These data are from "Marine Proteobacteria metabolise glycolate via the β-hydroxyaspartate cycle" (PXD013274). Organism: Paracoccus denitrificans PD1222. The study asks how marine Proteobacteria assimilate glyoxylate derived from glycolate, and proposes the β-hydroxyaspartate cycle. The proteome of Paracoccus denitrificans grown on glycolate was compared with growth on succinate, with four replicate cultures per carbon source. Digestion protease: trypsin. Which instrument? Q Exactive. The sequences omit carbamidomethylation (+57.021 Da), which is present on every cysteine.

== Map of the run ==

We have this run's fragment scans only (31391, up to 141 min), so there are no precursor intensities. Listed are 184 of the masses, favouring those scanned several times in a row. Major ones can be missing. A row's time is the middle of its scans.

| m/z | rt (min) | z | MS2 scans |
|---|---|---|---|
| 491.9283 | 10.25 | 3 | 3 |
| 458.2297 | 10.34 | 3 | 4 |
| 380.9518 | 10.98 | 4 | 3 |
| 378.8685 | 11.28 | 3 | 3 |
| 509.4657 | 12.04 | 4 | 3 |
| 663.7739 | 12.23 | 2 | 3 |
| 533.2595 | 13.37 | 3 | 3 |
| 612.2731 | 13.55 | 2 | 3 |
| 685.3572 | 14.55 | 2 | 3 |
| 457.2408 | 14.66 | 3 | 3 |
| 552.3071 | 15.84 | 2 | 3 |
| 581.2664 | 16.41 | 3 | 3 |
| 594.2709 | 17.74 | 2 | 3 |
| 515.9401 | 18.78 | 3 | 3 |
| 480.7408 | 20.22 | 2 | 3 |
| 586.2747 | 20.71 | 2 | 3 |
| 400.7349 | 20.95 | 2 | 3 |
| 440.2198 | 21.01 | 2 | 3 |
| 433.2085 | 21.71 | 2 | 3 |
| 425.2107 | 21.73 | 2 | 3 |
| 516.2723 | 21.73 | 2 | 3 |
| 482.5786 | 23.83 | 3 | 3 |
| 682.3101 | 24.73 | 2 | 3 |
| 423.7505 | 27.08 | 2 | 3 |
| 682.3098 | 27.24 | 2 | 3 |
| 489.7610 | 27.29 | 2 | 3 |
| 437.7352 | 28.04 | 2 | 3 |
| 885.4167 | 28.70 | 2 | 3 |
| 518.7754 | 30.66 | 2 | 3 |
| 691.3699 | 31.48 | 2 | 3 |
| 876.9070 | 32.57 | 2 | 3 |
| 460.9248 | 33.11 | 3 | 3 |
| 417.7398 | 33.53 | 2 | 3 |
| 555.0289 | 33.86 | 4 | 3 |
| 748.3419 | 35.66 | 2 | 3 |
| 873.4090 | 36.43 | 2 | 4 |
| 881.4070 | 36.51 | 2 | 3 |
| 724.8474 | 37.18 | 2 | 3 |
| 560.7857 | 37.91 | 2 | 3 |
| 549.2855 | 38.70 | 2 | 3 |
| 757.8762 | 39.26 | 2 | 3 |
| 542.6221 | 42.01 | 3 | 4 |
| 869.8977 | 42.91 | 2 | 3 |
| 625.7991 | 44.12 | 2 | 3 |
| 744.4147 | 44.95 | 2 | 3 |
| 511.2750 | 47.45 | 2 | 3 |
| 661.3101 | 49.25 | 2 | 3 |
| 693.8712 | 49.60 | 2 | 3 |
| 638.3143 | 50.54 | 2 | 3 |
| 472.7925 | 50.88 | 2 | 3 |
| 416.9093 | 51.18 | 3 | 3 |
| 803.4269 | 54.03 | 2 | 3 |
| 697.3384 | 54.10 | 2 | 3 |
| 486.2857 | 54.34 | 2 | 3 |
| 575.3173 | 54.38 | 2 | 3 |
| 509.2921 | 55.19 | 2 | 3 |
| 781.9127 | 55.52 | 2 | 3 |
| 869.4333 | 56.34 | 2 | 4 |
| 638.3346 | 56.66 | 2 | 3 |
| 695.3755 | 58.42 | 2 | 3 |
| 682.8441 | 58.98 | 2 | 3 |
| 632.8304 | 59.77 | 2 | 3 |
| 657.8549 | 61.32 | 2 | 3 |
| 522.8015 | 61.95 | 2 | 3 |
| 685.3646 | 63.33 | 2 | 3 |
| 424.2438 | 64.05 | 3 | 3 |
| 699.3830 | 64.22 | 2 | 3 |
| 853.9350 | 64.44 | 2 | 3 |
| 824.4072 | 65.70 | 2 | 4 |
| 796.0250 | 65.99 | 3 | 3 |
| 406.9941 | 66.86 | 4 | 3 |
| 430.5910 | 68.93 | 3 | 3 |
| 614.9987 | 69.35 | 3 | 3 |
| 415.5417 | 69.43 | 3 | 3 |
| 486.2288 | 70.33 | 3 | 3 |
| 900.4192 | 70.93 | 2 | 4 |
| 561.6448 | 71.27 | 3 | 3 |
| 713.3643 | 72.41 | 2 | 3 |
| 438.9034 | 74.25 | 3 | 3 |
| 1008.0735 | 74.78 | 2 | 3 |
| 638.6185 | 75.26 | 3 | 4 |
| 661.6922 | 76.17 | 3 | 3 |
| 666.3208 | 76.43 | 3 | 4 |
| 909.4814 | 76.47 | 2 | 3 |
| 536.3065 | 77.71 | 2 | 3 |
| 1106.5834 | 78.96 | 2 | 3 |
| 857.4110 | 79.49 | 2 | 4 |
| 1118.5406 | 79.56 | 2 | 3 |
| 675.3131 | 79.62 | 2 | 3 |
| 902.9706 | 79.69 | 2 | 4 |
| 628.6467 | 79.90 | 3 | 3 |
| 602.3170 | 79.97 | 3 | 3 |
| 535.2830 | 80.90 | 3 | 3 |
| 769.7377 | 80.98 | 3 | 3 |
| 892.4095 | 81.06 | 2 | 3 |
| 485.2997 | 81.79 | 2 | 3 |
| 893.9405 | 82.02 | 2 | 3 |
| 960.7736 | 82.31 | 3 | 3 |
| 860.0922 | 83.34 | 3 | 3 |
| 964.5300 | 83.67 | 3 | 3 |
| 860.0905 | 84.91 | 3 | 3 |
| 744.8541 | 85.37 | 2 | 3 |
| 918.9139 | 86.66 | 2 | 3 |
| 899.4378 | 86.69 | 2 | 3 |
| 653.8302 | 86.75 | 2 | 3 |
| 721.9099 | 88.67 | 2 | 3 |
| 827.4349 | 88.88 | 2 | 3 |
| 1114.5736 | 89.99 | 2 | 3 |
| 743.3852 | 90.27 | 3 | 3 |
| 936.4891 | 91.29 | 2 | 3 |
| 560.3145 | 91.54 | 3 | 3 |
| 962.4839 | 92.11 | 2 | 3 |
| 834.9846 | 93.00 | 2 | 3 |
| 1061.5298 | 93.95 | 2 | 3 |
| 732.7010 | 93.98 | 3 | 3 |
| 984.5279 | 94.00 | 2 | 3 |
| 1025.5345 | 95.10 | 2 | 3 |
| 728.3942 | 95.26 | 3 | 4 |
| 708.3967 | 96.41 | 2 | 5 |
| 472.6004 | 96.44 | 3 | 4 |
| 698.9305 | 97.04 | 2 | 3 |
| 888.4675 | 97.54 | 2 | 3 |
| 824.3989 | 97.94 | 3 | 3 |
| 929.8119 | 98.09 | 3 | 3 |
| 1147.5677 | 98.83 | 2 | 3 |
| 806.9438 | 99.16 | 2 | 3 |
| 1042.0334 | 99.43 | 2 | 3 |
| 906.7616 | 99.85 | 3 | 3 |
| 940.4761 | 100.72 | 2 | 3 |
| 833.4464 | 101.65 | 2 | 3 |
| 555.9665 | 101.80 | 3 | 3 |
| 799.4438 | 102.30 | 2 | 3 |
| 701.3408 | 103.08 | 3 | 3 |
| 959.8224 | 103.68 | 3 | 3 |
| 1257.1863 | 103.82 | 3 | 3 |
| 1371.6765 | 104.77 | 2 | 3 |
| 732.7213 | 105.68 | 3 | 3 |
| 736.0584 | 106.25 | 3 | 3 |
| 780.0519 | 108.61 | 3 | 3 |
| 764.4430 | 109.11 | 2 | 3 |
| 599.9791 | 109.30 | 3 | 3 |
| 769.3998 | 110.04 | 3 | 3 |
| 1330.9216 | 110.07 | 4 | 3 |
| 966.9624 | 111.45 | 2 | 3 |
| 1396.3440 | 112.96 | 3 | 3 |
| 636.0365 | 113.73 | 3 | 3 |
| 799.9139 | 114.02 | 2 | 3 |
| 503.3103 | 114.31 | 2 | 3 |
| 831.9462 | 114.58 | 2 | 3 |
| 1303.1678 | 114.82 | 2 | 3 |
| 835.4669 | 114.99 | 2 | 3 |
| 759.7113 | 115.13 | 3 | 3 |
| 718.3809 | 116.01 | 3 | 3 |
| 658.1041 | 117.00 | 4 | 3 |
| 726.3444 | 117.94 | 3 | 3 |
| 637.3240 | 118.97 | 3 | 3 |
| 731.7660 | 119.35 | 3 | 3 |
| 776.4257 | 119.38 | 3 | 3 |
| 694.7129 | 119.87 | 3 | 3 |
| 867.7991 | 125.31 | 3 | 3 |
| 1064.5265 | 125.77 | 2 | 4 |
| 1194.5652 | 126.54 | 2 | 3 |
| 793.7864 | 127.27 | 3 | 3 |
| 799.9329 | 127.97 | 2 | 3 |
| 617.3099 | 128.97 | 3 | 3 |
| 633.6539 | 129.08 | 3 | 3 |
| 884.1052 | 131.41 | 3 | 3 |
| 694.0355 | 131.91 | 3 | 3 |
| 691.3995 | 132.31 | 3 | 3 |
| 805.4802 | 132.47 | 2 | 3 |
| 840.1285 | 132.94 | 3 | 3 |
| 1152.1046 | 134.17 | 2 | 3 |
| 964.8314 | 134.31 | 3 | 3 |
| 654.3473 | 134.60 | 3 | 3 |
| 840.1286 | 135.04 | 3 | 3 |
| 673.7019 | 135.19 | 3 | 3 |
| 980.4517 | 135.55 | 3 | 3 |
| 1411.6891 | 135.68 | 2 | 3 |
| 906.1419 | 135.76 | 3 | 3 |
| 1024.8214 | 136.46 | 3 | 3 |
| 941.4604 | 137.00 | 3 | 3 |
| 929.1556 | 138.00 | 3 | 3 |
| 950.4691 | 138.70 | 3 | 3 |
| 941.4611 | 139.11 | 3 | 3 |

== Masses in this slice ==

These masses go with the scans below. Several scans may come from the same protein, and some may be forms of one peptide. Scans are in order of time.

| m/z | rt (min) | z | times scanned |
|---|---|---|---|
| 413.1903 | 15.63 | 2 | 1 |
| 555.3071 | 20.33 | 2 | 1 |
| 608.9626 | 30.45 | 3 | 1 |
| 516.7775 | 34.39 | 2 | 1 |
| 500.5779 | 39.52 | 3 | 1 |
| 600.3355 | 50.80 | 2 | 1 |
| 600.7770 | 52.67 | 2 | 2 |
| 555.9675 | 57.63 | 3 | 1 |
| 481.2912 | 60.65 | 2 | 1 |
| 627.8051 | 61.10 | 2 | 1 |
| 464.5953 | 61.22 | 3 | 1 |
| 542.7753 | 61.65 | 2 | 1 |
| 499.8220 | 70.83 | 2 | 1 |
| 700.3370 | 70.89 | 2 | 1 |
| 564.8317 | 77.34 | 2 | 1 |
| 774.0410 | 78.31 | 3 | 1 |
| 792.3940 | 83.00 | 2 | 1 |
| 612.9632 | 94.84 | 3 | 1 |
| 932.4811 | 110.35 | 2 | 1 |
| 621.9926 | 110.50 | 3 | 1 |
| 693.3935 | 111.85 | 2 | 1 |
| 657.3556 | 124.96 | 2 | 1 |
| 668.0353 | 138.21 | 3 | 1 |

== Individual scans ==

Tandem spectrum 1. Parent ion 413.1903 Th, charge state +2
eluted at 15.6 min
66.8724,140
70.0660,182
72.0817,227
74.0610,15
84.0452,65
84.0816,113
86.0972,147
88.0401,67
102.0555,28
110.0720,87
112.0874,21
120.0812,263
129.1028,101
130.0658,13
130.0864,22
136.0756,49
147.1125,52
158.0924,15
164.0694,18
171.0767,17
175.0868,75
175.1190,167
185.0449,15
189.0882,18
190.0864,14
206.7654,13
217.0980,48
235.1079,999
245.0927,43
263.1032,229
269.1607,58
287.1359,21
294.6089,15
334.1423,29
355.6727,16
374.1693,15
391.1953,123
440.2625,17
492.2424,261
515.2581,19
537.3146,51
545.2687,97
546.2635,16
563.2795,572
Assigned peaks:
y1	175.1190
y3	391.1953
y4	492.2424
y5	563.2795
y6 2+	355.6727
b2	263.1032
b3	334.1423
y1-NH3	158.0924
y2-NH3	287.1359
y3-NH3	374.1693
y5-H2O	545.2687
b2-H2O	245.0927
a1	88.0401
a2	235.1079
int TS-H2O	171.0767
int TS	189.0882
imm(T)	74.0610
imm(E-H2O)	84.0452
imm(E)	102.0555
imm(R-NH3)	112.0874
imm(F)	120.0812
Top hit: DFATSER
Conf.: very high

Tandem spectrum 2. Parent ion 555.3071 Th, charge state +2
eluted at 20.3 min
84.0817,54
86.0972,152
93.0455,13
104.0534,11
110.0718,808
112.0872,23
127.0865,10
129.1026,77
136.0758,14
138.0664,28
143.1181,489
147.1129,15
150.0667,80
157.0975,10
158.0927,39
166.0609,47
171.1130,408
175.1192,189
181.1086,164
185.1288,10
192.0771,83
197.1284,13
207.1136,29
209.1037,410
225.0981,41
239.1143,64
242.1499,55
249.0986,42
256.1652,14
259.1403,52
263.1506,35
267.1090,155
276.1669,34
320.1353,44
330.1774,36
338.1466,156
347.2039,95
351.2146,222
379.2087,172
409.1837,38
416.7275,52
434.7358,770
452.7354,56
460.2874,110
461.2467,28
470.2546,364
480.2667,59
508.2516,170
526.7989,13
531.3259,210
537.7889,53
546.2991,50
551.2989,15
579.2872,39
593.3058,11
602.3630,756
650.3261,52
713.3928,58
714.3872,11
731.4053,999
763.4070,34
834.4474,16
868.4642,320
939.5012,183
Assigned peaks:
y1	175.1192
y2	276.1669
y3	347.2039
y4	460.2874
y5	531.3259
y6	602.3630
y7	731.4053
y8	868.4642
y8 2+	434.7358
y9	939.5012
y9 2+	470.2546
y10 2+	526.7989
b2	171.1130
b3	242.1499
b4	379.2087
b5	508.2516
b6	579.2872
b7	650.3261
b8	763.4070
b9	834.4474
y1-NH3	158.0927
y2-NH3	259.1403
y3-NH3	330.1774
y7-H2O	713.3928
y9-H2O 2+	461.2467
a2	143.1181
a4	351.2146
precursor-H2O 2+	546.2991
int AH-CO	181.1086
int IA	185.1288
int AH	209.1037
int HE-CO	239.1143
int HE-H2O	249.0986
int AAL	256.1652
int HE	267.1090
int AHE-H2O	320.1353
int AHE	338.1466
int AHEA	409.1837
imm(L/I)	86.0972
imm(H)	110.0718
imm(R-NH3)	112.0872
Top hit: GIAHEAALATR
Conf.: very high

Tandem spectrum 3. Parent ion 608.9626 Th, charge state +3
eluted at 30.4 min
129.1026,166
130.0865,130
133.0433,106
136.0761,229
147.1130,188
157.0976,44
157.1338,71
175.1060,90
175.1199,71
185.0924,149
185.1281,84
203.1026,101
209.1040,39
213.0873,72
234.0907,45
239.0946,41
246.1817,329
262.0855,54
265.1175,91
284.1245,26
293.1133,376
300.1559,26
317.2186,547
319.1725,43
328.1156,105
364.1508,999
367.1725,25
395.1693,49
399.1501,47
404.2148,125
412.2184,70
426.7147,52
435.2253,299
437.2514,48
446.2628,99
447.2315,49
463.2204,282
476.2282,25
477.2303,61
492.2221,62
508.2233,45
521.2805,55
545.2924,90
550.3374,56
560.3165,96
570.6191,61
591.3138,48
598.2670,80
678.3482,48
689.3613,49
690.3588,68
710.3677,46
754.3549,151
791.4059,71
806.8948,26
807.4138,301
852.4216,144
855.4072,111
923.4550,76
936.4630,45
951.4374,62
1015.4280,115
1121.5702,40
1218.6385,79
Assigned peaks:
y1	175.1199
y3	437.2514
y4	550.3374
y5	710.3677
y6	807.4138
y6 2+	404.2148
y7	936.4630
y9	1121.5702
y10	1218.6385
y11 2+	678.3482
y14 2+	806.8948
y15 3+	570.6191
b2	213.0873
b3	328.1156
b4	399.1501
a2	185.0924
imm(C(cam))	133.0433
imm(Y)	136.0761
Top hit: DPDAAHPGKEPCLVYR
Conf.: very high

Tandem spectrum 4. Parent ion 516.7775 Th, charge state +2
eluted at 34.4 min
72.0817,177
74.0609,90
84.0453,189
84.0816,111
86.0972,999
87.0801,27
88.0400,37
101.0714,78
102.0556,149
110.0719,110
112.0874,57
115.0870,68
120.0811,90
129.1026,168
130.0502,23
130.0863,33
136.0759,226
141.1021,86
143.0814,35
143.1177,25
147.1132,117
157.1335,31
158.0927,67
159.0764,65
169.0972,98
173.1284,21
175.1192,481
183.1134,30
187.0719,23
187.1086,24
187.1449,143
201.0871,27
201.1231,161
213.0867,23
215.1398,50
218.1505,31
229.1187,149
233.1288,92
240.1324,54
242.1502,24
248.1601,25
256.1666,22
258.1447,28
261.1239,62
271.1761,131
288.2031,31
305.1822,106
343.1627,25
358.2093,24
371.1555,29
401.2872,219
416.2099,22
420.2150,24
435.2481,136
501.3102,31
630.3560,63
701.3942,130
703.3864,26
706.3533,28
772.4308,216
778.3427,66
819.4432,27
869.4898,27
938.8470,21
Assigned peaks:
y1	175.1192
y5	501.3102
y6	630.3560
y7	701.3942
y8	772.4308
y9	869.4898
y9 2+	435.2481
b2	261.1239
y1-NH3	158.0927
a2	233.1288
int AA-CO	115.0870
int PA-CO	141.1021
int AA	143.0814
int PA	169.0972
int AE	201.0871
int PAA	240.1324
int AAL	256.1666
int AAEA	343.1627
imm(E-H2O)	84.0453
imm(L/I)	86.0972
imm(E)	102.0556
imm(R-NH3)	112.0874
imm(Y)	136.0759
Top hit: YPAAEAALAR
Conf.: very high

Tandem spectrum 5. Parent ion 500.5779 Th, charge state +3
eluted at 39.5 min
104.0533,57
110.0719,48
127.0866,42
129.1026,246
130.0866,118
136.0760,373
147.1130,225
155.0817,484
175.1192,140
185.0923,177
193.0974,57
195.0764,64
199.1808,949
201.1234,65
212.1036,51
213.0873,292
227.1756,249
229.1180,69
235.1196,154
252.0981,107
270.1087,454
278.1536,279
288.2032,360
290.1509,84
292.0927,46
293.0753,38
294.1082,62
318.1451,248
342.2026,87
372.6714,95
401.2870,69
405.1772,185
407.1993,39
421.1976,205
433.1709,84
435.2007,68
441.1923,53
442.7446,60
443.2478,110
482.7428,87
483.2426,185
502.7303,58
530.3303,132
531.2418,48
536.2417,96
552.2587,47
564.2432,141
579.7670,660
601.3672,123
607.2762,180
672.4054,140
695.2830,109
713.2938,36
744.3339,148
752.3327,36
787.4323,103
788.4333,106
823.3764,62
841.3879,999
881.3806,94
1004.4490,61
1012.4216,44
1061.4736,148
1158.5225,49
Assigned peaks:
y1	147.1130
y2	278.1536
y3	407.1993
y4	536.2417
y5	607.2762
y6	744.3339
y6 2+	372.6714
y7	841.3879
y7 2+	421.1976
y8	1004.4490
y8 2+	502.7303
y9	1061.4736
y9 2+	531.2418
y10	1158.5225
y10 2+	579.7670
b2	227.1756
b3	342.2026
y1-H2O	129.1026
y1-NH3	130.0866
y7-H2O	823.3764
a2	199.1808
int PG-CO	127.0866
int PG	155.0817
int DP-CO	185.0923
int LD-CO	201.1234
int DP	213.0873
int LD	229.1180
int PH	235.1196
int DPG	270.1087
int PGY	318.1451
int DPGY	433.1709
int PHAE	435.2007
int PGYPH	552.2587
int PHAEE	564.2432
int PHAEEM	695.2830
imm(M)	104.0533
imm(H)	110.0719
imm(Y)	136.0760
Top hit: ILDPGYPHAEEMK
Conf.: very high
Likely also present: NPDAAELIR (2+), giving y1 175.1192, b2 212.1036, y2 288.2032, y3 401.2870, y4 530.3303, y5 601.3672, y6 672.4054, y7 787.4323

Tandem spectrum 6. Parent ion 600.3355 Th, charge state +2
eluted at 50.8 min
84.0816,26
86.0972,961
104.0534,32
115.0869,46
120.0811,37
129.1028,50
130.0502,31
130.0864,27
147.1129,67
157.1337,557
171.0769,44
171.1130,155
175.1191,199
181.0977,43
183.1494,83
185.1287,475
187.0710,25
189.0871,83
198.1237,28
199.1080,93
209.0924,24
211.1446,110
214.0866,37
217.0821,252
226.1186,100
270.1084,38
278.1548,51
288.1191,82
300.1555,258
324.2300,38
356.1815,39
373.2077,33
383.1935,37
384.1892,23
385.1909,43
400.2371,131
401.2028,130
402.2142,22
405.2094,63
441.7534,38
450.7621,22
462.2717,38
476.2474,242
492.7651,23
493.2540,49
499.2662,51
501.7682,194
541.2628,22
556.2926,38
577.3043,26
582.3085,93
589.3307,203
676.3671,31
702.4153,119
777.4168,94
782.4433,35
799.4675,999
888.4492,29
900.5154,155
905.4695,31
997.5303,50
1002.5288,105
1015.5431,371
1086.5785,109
Assigned peaks:
y1	175.1191
y3	405.2094
y4	476.2474
y5	589.3307
y6	702.4153
y7	799.4675
y7 2+	400.2371
y8	900.5154
y8 2+	450.7621
y9	1015.5431
y10	1086.5785
b2	185.1287
b3	300.1555
b4	401.2028
y7-NH3	782.4433
y8-H2O 2+	441.7534
y9-H2O	997.5303
y9-H2O 2+	499.2662
b4-H2O	383.1935
a2	157.1337
a4	373.2077
int TP-CO	171.1130
int TP-H2O	181.0977
int PL-CO	183.1494
int AD	187.0710
int DT-CO	189.0871
int TP	199.1080
int PL	211.1446
int DT	217.0821
int ADT-H2O	270.1084
int ADT	288.1191
int PLI	324.2300
imm(L/I)	86.0972
Top hit: LADTPLIATER
Conf.: very high

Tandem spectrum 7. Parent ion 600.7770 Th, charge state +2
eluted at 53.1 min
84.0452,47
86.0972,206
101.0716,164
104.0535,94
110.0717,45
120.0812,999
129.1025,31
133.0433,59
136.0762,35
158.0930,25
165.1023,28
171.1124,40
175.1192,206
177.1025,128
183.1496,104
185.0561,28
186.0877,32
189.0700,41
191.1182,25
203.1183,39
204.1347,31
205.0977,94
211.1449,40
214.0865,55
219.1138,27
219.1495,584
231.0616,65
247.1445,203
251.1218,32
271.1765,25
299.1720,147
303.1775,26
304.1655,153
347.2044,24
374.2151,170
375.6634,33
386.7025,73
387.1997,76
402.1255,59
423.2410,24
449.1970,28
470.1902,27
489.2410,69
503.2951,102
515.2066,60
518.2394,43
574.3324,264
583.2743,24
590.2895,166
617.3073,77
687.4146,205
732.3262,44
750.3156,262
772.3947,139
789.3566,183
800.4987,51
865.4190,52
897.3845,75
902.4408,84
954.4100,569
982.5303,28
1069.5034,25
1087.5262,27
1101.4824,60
Assigned peaks:
y1	175.1192
y2	303.1775
y3	374.2151
y4	489.2410
y5	590.2895
y6	750.3156
y6 2+	375.6634
y7	897.3845
y7 2+	449.1970
y8	954.4100
y9	1101.4824
b2	247.1445
b3	304.1655
y1-NH3	158.0930
a2	219.1495
int FG-CO	177.1025
int FG	205.0977
imm(Q-NH3)	84.0452
imm(Q)	101.0716
imm(F)	120.0812
imm(C(cam))	133.0433
Top hit: VFGFCTDAQR
Conf.: very high
Likely also present: DDGNLIAGVTAR (2+), giving b2 231.0616, y3 347.2044, b4 402.1255, y5 503.2951, b5 515.2066, y6 574.3324, y7 687.4146, y8 800.4987

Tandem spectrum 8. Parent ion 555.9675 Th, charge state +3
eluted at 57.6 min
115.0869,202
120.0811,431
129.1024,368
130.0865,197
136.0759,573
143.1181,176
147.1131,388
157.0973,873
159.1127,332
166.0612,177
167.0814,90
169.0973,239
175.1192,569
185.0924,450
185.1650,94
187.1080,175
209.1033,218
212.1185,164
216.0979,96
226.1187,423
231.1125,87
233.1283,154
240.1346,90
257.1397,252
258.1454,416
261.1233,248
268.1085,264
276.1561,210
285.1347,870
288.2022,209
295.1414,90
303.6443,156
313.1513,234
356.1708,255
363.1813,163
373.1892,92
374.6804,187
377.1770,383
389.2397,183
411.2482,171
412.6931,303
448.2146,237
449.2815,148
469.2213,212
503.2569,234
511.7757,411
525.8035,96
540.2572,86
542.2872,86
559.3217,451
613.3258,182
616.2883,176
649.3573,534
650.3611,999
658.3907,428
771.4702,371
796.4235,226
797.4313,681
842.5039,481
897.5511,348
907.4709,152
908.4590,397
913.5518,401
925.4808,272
Assigned peaks:
y1	175.1192
y5	559.3217
y6	658.3907
y7	771.4702
y8	842.5039
y9	913.5518
y10 2+	525.8035
b2	285.1347
b3	356.1708
b5	616.2883
b6 2+	377.1770
b7 2+	412.6931
b8 2+	448.2146
y5-NH3	542.2872
a2	257.1397
int HAPY	469.2213
int PYHAA	540.2572
imm(F)	120.0811
imm(Y)	136.0759
Top hit: FHAPYHAALVAEIAR
Conf.: very high
Likely also present: SPQFPYIEK (2+), giving y1 147.1131, b2 185.0924, y2 276.1561, b3 313.1513, y3 389.2397, y5 649.3573, y6 796.4235

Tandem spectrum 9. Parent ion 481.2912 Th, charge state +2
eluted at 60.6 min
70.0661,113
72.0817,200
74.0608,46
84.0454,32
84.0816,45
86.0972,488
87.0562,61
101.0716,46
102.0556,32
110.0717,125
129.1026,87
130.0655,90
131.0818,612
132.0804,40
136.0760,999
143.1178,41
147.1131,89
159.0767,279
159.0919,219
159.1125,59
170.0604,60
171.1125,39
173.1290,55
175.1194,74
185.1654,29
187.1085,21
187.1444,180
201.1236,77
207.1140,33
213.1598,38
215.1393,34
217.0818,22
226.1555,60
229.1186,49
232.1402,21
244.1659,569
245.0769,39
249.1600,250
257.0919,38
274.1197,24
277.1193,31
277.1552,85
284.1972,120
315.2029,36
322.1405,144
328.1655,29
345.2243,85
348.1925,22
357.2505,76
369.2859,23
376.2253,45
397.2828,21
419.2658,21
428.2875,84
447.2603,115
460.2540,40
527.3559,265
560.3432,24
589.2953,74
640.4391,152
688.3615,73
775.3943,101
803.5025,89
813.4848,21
Assigned peaks:
y1	147.1131
y2	244.1659
y3	357.2505
y4	428.2875
y5	527.3559
y6	640.4391
y7	803.5025
b2	159.0767
b3	322.1405
y1-H2O	129.1026
y2-H2O	226.1555
a2	131.0818
int VA-CO	143.1178
int VA	171.1125
int IV-CO	185.1654
int IV	213.1598
int YI-CO	249.1600
int YI	277.1552
int IVA	284.1972
int AYI	348.1925
int YIV	376.2253
int IVAL	397.2828
int AYIV	447.2603
imm(P)	70.0661
imm(V)	72.0817
imm(K-NH3)	84.0816
imm(L/I)	86.0972
imm(Y)	136.0760
Top hit: SAYIVALPK
Conf.: very high

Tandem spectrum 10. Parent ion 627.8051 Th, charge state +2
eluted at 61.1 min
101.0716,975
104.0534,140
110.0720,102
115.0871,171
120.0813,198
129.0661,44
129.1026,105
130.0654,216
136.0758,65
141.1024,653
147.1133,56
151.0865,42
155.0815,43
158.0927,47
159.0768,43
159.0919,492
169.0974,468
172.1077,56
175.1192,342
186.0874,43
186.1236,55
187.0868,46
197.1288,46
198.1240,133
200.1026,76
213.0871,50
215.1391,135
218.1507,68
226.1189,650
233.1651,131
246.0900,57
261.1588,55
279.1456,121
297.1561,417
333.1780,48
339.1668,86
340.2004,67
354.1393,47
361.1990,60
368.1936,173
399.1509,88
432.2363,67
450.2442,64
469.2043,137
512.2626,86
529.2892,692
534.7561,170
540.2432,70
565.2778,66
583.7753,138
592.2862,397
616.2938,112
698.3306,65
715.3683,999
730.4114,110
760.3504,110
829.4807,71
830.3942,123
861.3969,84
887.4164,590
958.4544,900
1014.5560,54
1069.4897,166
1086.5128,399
Assigned peaks:
y1	175.1192
y2	361.1990
y3	432.2363
y4	529.2892
y5	715.3683
y6	830.3942
y7	887.4164
y8	958.4544
y9	1086.5128
y10 2+	592.2862
b2	169.0974
b3	297.1561
b4	368.1936
b6	540.2432
y1-NH3	158.0927
y4-NH3	512.2626
y9-NH3	1069.4897
y9-H2O 2+	534.7561
y10-NH3 2+	583.7753
b2-H2O	151.0865
b3-H2O	279.1456
a2	141.1024
a4	340.2004
int AG	129.0661
int QA-CO	172.1077
int PQ-CO	198.1240
int QA	200.1026
int PQ	226.1189
int PQAGD	469.2043
imm(Q)	101.0716
imm(W)	159.0919
Top hit: APQAGDWPAWR
Conf.: very high
Likely also present: LFTEGESAWTGSPADDAK (3+), giving y1 147.1133, y2 218.1507, b2 261.1588, y3 333.1780, y6 616.2938, y8 760.3504, y9 861.3969

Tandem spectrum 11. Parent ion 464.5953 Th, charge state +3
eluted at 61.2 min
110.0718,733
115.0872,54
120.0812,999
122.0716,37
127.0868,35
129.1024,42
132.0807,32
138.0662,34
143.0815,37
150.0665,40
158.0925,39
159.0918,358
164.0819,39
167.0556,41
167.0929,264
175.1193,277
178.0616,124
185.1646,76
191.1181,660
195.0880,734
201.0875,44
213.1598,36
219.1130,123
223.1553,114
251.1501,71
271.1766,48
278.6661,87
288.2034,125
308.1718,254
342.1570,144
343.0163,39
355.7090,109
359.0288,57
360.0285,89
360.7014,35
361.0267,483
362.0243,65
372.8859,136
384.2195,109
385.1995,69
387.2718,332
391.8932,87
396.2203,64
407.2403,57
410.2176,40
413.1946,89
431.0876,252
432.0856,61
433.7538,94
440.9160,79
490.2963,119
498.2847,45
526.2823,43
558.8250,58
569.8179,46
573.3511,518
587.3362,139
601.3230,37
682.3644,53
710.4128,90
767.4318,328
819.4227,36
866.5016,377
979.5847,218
Assigned peaks:
y1	175.1193
y2	288.2034
y3	387.2718
y4	573.3511
y5	710.4128
y5 2+	355.7090
y6	767.4318
y6 2+	384.2195
y7	866.5016
y7 2+	433.7538
y8	979.5847
y8 2+	490.2963
y9 2+	558.8250
y9 3+	372.8859
y10 2+	587.3362
y10 3+	391.8932
y11 3+	440.9160
b2	219.1130
b4	413.1946
b5	526.2823
b7	682.3644
b8	819.4227
b8 2+	410.2176
y1-NH3	158.0925
y2-NH3	271.1766
y4-NH3 2+	278.6661
a2	191.1181
a4	385.1995
a5	498.2847
int GH-CO	167.0929
int IV-CO	185.1646
int GH	195.0880
int IV	213.1598
int HI-CO	223.1553
int HI	251.1501
int GHI	308.1718
int FGH	342.1570
int GHIV	407.2403
imm(H)	110.0718
imm(F)	120.0812
imm(W)	159.0918
Top hit: AFGHIVGHWVLR
Conf.: very high

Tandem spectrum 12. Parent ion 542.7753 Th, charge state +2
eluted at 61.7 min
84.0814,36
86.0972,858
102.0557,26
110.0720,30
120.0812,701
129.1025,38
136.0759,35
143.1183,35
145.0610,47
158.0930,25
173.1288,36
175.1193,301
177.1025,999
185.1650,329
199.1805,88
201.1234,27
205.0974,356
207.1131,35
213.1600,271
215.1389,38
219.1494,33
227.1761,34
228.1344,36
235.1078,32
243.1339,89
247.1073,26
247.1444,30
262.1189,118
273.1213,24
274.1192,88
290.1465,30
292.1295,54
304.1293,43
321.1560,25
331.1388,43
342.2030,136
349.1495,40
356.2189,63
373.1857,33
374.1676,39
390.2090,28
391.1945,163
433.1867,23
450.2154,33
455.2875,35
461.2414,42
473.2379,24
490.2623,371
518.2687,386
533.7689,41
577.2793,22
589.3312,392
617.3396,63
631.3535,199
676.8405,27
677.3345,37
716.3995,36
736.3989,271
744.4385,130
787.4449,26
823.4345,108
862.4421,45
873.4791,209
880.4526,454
Assigned peaks:
y1	175.1193
y2	290.1465
y3	391.1945
y4	490.2623
y5	589.3312
y6	736.3989
y7	823.4345
y8	880.4526
b2	205.0974
b3	262.1189
b4	349.1495
y1-NH3	158.0930
y2-NH3	273.1213
y3-H2O	373.1857
y3-NH3	374.1676
y4-NH3	473.2379
y8-H2O	862.4421
b4-H2O	331.1388
b6-H2O	577.2793
a2	177.1025
a4	321.1560
precursor-H2O 2+	533.7689
int GS	145.0610
int VT-CO	173.1288
int VT	201.1234
int SF-CO	207.1131
int FV-CO	219.1494
int SF	235.1078
int FV	247.1444
int FGS-H2O	274.1192
int FGS	292.1295
imm(F)	120.0812
Top hit: GFGSFVVTDR
Conf.: very high
Likely also present: VLELLGATNR (2+), giving b2 213.1600, b3 342.2030, y3 390.2090, b4 455.2875, y5 518.2687, y6 631.3535, y7 744.4385, y8 873.4791

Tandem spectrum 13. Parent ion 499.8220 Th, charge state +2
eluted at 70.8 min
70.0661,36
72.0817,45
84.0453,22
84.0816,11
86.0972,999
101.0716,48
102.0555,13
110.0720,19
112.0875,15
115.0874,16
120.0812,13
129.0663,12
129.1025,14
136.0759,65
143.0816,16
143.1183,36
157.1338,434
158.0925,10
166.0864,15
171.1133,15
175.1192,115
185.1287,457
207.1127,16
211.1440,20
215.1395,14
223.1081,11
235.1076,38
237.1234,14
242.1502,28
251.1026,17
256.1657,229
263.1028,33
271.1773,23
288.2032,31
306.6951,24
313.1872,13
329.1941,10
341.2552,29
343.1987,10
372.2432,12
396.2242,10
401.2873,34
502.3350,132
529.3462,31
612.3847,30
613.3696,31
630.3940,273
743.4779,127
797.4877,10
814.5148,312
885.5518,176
Assigned peaks:
y1	175.1192
y2	288.2032
y3	401.2873
y4	502.3350
y5	630.3940
y6	743.4779
y6 2+	372.2432
y7	814.5148
y8	885.5518
b2	185.1287
b3	256.1657
y1-NH3	158.0925
y2-NH3	271.1773
y5-H2O	612.3847
y5-NH3	613.3696
y5-H2O 2+	306.6951
y7-NH3	797.4877
a2	157.1338
int AA-CO	115.0874
int AA	143.0816
int TI	215.1395
int IQ	242.1502
int AIQ	313.1872
int IQT	343.1987
imm(Q-NH3)	84.0453
imm(L/I)	86.0972
imm(Q)	101.0716
imm(R-NH3)	112.0875
Top hit: IAAIQTILR
Conf.: very high

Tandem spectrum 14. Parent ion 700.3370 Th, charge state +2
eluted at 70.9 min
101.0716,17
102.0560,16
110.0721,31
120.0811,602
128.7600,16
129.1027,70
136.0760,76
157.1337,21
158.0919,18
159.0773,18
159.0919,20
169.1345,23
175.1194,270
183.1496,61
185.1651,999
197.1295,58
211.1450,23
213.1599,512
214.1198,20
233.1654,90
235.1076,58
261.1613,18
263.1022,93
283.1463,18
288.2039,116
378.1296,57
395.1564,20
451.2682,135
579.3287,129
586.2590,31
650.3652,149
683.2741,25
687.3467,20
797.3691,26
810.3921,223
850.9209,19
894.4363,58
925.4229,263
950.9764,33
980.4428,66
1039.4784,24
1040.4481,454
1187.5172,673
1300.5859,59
Assigned peaks:
y1	175.1194
y2	288.2039
y3	451.2682
y4	579.3287
y5	650.3652
y6	810.3921
y7	925.4229
y8	1040.4481
y9	1187.5172
b2	213.1599
y1-NH3	158.0919
a2	185.1651
int LF-CO	233.1654
int FD-CO	235.1076
int LF	261.1613
int FD	263.1022
int FDD	378.1296
imm(Q)	101.0716
imm(F)	120.0811
imm(Y)	136.0760
Top hit: VLFDDCAQYLR
Conf.: very high

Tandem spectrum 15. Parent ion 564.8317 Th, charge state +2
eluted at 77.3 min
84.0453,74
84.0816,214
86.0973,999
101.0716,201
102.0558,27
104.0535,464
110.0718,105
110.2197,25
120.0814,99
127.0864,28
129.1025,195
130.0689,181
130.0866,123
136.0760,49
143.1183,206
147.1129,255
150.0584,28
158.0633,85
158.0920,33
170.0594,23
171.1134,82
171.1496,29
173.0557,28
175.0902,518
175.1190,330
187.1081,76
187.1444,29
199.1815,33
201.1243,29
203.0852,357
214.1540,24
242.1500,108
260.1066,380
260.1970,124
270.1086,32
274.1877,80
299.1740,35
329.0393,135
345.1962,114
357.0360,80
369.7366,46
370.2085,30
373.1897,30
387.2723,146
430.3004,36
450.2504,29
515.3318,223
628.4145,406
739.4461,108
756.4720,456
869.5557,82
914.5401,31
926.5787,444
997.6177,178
Assigned peaks:
y1	175.1190
y2	274.1877
y3	387.2723
y4	515.3318
y5	628.4145
y6	756.4720
y7	869.5557
y8	926.5787
y9	997.6177
b2	203.0852
b3	260.1066
b4	373.1897
y1-NH3	158.0920
y6-NH3	739.4461
a2	175.0902
a4	345.1962
int GL-CO	143.1183
int GL	171.1134
int LQ-CO	214.1540
int LQ	242.1500
int GLQ	299.1740
int QLQ	370.2085
imm(Q-NH3)	84.0453
imm(L/I)	86.0973
imm(Q)	101.0716
imm(M)	104.0535
Top hit: MAGLQLQLVR
Conf.: very high

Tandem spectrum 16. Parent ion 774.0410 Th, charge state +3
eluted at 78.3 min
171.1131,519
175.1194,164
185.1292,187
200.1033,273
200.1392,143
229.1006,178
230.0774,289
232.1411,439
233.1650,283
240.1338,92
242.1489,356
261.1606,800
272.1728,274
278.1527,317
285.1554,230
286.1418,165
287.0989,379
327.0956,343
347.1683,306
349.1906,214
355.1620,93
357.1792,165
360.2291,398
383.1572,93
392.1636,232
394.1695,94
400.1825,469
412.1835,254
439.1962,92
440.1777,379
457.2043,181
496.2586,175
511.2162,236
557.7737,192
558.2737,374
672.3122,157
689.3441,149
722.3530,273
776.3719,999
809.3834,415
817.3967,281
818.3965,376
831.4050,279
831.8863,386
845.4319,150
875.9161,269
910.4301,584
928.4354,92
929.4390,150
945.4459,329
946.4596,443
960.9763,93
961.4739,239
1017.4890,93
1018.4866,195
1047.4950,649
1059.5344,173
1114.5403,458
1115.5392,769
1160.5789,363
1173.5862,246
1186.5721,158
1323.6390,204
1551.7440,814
Assigned peaks:
y2	278.1527
y3	349.1906
y4	496.2586
y6	722.3530
y7	809.3834
y8	910.4301
y9	1047.4950
y10	1160.5789
y11	1323.6390
y13	1551.7440
y13 2+	776.3719
y15 2+	875.9161
y17 2+	960.9763
y18 2+	1018.4866
b2	171.1131
b3	285.1554
b4	400.1825
b5	457.2043
y14-H2O 2+	831.4050
y14-NH3 2+	831.8863
b4-NH3	383.1572
b5-H2O	439.1962
b5-NH3	440.1777
int LA	185.1292
int AQ	200.1033
int PM	229.1006
int ND	230.0774
int GLA	242.1489
int DGL	286.1418
int GND	287.0989
int DGLA	357.1792
int PMY	392.1636
Top hit: IGNDGLAQPMYLHTSPEFAMK
Conf.: very high

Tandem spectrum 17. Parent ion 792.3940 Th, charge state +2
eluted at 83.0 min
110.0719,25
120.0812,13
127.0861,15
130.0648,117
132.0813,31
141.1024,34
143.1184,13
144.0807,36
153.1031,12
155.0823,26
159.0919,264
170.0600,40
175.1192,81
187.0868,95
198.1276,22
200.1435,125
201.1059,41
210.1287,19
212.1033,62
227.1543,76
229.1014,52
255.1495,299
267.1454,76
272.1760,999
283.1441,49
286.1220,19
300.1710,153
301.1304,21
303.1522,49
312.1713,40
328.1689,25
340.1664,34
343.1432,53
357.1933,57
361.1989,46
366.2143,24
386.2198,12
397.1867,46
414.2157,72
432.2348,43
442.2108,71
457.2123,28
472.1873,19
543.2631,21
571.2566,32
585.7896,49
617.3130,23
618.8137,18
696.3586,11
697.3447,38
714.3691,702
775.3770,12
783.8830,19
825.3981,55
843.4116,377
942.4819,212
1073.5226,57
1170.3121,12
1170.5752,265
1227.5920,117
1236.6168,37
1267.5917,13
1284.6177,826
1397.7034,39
Assigned peaks:
y1	175.1192
y2	361.1989
y3	432.2348
y5	617.3130
y6	714.3691
y7	843.4116
y8	942.4819
y9	1073.5226
y10	1170.5752
y10 2+	585.7896
y11	1227.5920
y12	1284.6177
y13	1397.7034
b2	300.1710
b3	357.1933
b4	414.2157
y4-NH3	543.2631
y6-NH3	697.3447
y7-H2O	825.3981
y12-NH3	1267.5917
a2	272.1760
a4	386.2198
precursor-NH3 2+	783.8830
int GP-CO	127.0861
int GP	155.0823
int PM-CO	201.1059
int GGP	212.1033
int PM	229.1014
int GPM	286.1220
int PMV	328.1689
int GGPM	343.1432
int PMVE	457.2123
imm(W)	159.0919
Top hit: WIGGPMVEPGQAWR
Conf.: very high

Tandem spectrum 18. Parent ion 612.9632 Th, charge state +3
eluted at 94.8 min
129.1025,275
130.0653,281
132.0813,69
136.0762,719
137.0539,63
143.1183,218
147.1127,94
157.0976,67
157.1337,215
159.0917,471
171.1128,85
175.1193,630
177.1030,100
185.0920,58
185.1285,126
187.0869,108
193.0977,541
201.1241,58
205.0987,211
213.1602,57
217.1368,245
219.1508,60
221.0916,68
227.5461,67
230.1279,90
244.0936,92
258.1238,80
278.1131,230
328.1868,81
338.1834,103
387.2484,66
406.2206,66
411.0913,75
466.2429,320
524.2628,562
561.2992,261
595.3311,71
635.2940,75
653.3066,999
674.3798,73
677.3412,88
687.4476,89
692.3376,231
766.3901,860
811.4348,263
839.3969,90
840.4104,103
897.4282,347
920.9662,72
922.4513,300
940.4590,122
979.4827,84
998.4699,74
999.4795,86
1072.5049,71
Assigned peaks:
y1	175.1193
y2	338.1834
y3	524.2628
y4	653.3066
y5	766.3901
y6	897.4282
y7	998.4699
b5	466.2429
b7	692.3376
b9	940.4590
y4-H2O	635.2940
b9-H2O	922.4513
int SP-CO	157.0976
int AL-CO	157.1337
int SP	185.0920
int AL	185.1285
imm(Y)	136.0762
imm(W)	159.0917
y7 isotope	999.4795
Top hit: GALHSPEFTMLEWYR
Conf.: very high

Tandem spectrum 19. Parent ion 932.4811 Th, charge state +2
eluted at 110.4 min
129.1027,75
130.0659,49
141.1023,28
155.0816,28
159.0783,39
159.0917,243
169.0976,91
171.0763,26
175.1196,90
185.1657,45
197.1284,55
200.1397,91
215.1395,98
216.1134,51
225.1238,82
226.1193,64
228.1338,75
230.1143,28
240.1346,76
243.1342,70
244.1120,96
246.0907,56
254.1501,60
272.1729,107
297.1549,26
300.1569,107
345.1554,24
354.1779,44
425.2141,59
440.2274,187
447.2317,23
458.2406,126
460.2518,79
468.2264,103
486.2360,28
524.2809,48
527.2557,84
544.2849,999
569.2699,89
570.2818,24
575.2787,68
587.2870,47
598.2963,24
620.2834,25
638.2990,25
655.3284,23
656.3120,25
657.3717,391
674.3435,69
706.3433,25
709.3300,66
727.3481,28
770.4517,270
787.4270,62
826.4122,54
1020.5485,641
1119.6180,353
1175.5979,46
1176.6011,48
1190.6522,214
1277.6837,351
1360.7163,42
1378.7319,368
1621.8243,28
Assigned peaks:
y1	175.1196
y4	447.2317
y5	544.2849
y6	657.3717
y7	770.4517
y9	1020.5485
y10	1119.6180
y11	1190.6522
y12	1277.6837
y13	1378.7319
y15	1621.8243
b2	243.1342
b3	300.1569
b4	486.2360
b5	587.2870
y5-NH3	527.2557
y13-H2O	1360.7163
b2-H2O	225.1238
b4-H2O	468.2264
b5-H2O	569.2699
b6-H2O	656.3120
b7-H2O	727.3481
b8-H2O	826.4122
a2	215.1395
a4	458.2406
int PG	155.0816
int SA	159.0783
int GWT	345.1554
imm(W)	159.0917
Top hit: ELGWTSAVSYILPGNTR
Conf.: very high

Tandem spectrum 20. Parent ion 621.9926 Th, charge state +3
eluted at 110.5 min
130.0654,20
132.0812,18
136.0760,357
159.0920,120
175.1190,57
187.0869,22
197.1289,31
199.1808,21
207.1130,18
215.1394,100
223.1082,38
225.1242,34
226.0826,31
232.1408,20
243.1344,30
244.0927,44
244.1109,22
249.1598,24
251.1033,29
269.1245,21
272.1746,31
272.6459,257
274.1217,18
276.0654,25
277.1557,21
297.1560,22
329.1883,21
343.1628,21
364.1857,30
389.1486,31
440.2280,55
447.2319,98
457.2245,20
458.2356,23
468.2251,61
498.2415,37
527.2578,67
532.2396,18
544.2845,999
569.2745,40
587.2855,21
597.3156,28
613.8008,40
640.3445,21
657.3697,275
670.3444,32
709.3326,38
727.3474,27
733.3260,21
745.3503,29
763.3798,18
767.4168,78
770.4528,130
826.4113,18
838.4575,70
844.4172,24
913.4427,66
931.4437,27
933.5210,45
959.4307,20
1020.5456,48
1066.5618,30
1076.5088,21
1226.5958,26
The same neutral mass as scan 19, in a different charge state and at about the same time. Recurring here: scan 19's b2, b5, y1, y4, y5, y6, y7 and y9.
Assigned peaks:
y1	175.1190
y4	447.2319
y5	544.2845
y5 2+	272.6459
y6	657.3697
y6 2+	329.1883
y7	770.4528
y8	933.5210
y9	1020.5456
b2	243.1344
b5	587.2855
b7	745.3503
b8	844.4172
y5-NH3	527.2578
y6-NH3	640.3445
b2-H2O	225.1242
b4-H2O	468.2251
b5-H2O	569.2745
b7-H2O	727.3474
b8-H2O	826.4113
b9-H2O	913.4427
b10-H2O	1076.5088
a2	215.1394
int SY-CO	223.1082
int YI-CO	249.1598
int SY	251.1033
int PGN	269.1245
int YI	277.1557
int SYI	364.1857
imm(Y)	136.0760
imm(W)	159.0920
Top hit: ELGWTSAVSYILPGNTR
Conf.: very high

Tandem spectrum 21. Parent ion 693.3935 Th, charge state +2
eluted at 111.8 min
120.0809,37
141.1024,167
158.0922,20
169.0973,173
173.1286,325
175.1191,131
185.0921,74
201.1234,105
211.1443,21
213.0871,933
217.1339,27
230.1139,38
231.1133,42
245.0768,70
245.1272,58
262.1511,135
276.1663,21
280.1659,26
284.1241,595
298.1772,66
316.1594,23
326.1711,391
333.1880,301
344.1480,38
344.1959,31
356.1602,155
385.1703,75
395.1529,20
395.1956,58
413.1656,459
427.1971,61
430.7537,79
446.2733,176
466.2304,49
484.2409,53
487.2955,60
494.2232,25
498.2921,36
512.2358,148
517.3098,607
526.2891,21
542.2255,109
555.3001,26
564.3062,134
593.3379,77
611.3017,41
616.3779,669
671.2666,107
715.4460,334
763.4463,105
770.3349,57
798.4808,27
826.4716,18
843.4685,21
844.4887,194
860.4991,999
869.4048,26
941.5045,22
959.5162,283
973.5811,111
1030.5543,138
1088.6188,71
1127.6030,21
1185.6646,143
Assigned peaks:
y1	175.1191
y2	276.1663
y5	517.3098
y6	616.3779
y7	763.4463
y8	860.4991
y8 2+	430.7537
y9	973.5811
y9 2+	487.2955
y10	1088.6188
y11	1185.6646
y11 2+	593.3379
b2	201.1234
b3	298.1772
b5	526.2891
y1-NH3	158.0922
y8-NH3	843.4685
b3-H2O	280.1659
b4-H2O	395.1956
a2	173.1286
a5	498.2921
int LPD	326.1711
int PFV	344.1959
imm(F)	120.0809
Top hit: SLPDLPFVGAITR
Conf.: very high

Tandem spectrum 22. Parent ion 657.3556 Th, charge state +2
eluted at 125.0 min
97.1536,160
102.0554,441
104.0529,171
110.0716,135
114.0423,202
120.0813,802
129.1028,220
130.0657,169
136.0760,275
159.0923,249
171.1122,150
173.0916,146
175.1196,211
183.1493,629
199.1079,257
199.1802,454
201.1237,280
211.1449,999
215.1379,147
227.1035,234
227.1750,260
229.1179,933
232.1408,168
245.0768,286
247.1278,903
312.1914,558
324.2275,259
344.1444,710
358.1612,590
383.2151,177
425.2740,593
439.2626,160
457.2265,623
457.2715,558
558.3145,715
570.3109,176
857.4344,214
Assigned peaks:
y2	247.1278
y4	457.2715
y5	558.3145
b2	229.1179
b3	358.1612
b4	457.2265
b5	570.3109
b7	857.4344
y4-H2O	439.2626
a2	201.1237
int TPL	312.1914
int PLI	324.2275
int DEV	344.1444
int TPLI	425.2740
imm(E)	102.0554
imm(W)	159.0923
Top hit: IDEVIWTPLID
Conf.: very high

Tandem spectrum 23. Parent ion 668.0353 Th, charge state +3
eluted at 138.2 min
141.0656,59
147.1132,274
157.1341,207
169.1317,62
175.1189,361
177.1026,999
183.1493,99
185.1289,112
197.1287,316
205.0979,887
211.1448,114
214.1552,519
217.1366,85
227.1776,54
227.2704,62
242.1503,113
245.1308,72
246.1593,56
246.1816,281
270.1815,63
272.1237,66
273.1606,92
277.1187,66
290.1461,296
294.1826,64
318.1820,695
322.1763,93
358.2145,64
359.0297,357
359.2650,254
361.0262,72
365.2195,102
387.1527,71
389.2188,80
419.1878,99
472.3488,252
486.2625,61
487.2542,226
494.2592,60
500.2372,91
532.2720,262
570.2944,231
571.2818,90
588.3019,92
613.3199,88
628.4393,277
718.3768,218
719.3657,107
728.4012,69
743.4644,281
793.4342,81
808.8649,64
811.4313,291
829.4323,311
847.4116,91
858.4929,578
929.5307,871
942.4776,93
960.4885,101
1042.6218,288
Assigned peaks:
y1	147.1132
y2	246.1816
y3	359.2650
y4	472.3488
y6	628.4393
y7	743.4644
y8	858.4929
y9	929.5307
y10	1042.6218
b2	242.1503
b6	728.4012
b8	960.4885
b3-NH3	322.1763
b7-H2O	811.4313
b8-H2O	942.4776
a2	214.1552
int GVI	270.1815
int DGV	272.1237
int PLF	358.2145
int DDGV	387.1527
int PLFE	487.2542
int PLFET	588.3019
Top hit: QLPLFETMLADDGVILVK
Conf.: very high

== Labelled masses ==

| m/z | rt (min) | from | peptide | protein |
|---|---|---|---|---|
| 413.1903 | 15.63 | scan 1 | DFATSER | GCN5-related N-acetyltransferase (A1B8V1) |
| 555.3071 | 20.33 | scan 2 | GIAHEAALATR | GCN5-related N-acetyltransferase (A1B8V1) |
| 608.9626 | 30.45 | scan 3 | DPDAAHPGKEPCLVYR | GCN5-related N-acetyltransferase (A1B8V1) |
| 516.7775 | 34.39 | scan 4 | YPAAEAALAR | Lysine--tRNA ligase (A1B2K7) |
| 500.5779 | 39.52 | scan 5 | ILDPGYPHAEEMK | ADP/GDP-polyphosphate phosphotransferase (A1BAM0) |
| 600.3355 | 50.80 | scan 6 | LADTPLIATER | GCN5-related N-acetyltransferase (A1B8V1) |
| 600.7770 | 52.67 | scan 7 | VFGFCTDAQR | ADP/GDP-polyphosphate phosphotransferase (A1BAM0) |
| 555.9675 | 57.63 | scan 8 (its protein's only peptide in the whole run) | FHAPYHAALVAEIAR | N-formylglutamate amidohydrolase (A1AZY0) (rests on one peptide) |
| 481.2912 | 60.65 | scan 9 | SAYIVALPK | ADP/GDP-polyphosphate phosphotransferase (A1BAM0) |
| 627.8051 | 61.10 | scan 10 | APQAGDWPAWR | GCN5-related N-acetyltransferase (A1B8V1) |
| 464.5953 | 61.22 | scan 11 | AFGHIVGHWVLR | GCN5-related N-acetyltransferase (A1B8V1) |
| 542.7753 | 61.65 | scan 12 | GFGSFVVTDR | GCN5-related N-acetyltransferase (A1B8V1) |
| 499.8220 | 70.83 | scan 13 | IAAIQTILR | ADP/GDP-polyphosphate phosphotransferase (A1BAM0) |
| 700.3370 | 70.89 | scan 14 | VLFDDCAQYLR | Lysine--tRNA ligase (A1B2K7) |
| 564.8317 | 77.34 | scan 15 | MAGLQLQLVR | ADP/GDP-polyphosphate phosphotransferase (A1BAM0) |
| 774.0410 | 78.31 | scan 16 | IGNDGLAQPMYLHTSPEFAMK | Lysine--tRNA ligase (A1B2K7) |
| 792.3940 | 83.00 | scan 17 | WIGGPMVEPGQAWR | GCN5-related N-acetyltransferase (A1B8V1) |
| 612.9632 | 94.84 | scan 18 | GALHSPEFTMLEWYR | Lysine--tRNA ligase (A1B2K7) |
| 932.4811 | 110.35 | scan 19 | ELGWTSAVSYILPGNTR | GCN5-related N-acetyltransferase (A1B8V1) |
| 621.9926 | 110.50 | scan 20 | ELGWTSAVSYILPGNTR | GCN5-related N-acetyltransferase (A1B8V1) |
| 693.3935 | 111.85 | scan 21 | SLPDLPFVGAITR | ADP/GDP-polyphosphate phosphotransferase (A1BAM0) |
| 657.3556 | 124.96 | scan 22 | IDEVIWTPLID | Lysine--tRNA ligase (A1B2K7) |
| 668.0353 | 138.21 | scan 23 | QLPLFETMLADDGVILVK | ADP/GDP-polyphosphate phosphotransferase (A1BAM0) |

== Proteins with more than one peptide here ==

- Scans 1, 2, 3, 6, 10, 11, 12, 17, 19 and 20: 9 peptides of GCN5-related N-acetyltransferase (Pden_3879, A1B8V1). These scans cover residues 4-14, 19-36, 39-74, 109-119, 125-141 and 154-169 of its 176 residues.
- Scans 4, 14, 16, 18 and 22: 5 peptides of Lysine--tRNA ligase (Pden_1654, A1B2K7). These scans cover residues 67-87, 110-124, 131-141, 240-249 and 338-348 of its 348 residues.
- Scans 5, 7, 9, 13, 15, 21 and 23: 7 peptides of ADP/GDP-polyphosphate phosphotransferase (Pden_4500, A1BAM0). These scans cover residues 17-29, 51-63, 71-80, 119-127, 167-176, 182-199 and 271-279 of its 307 residues.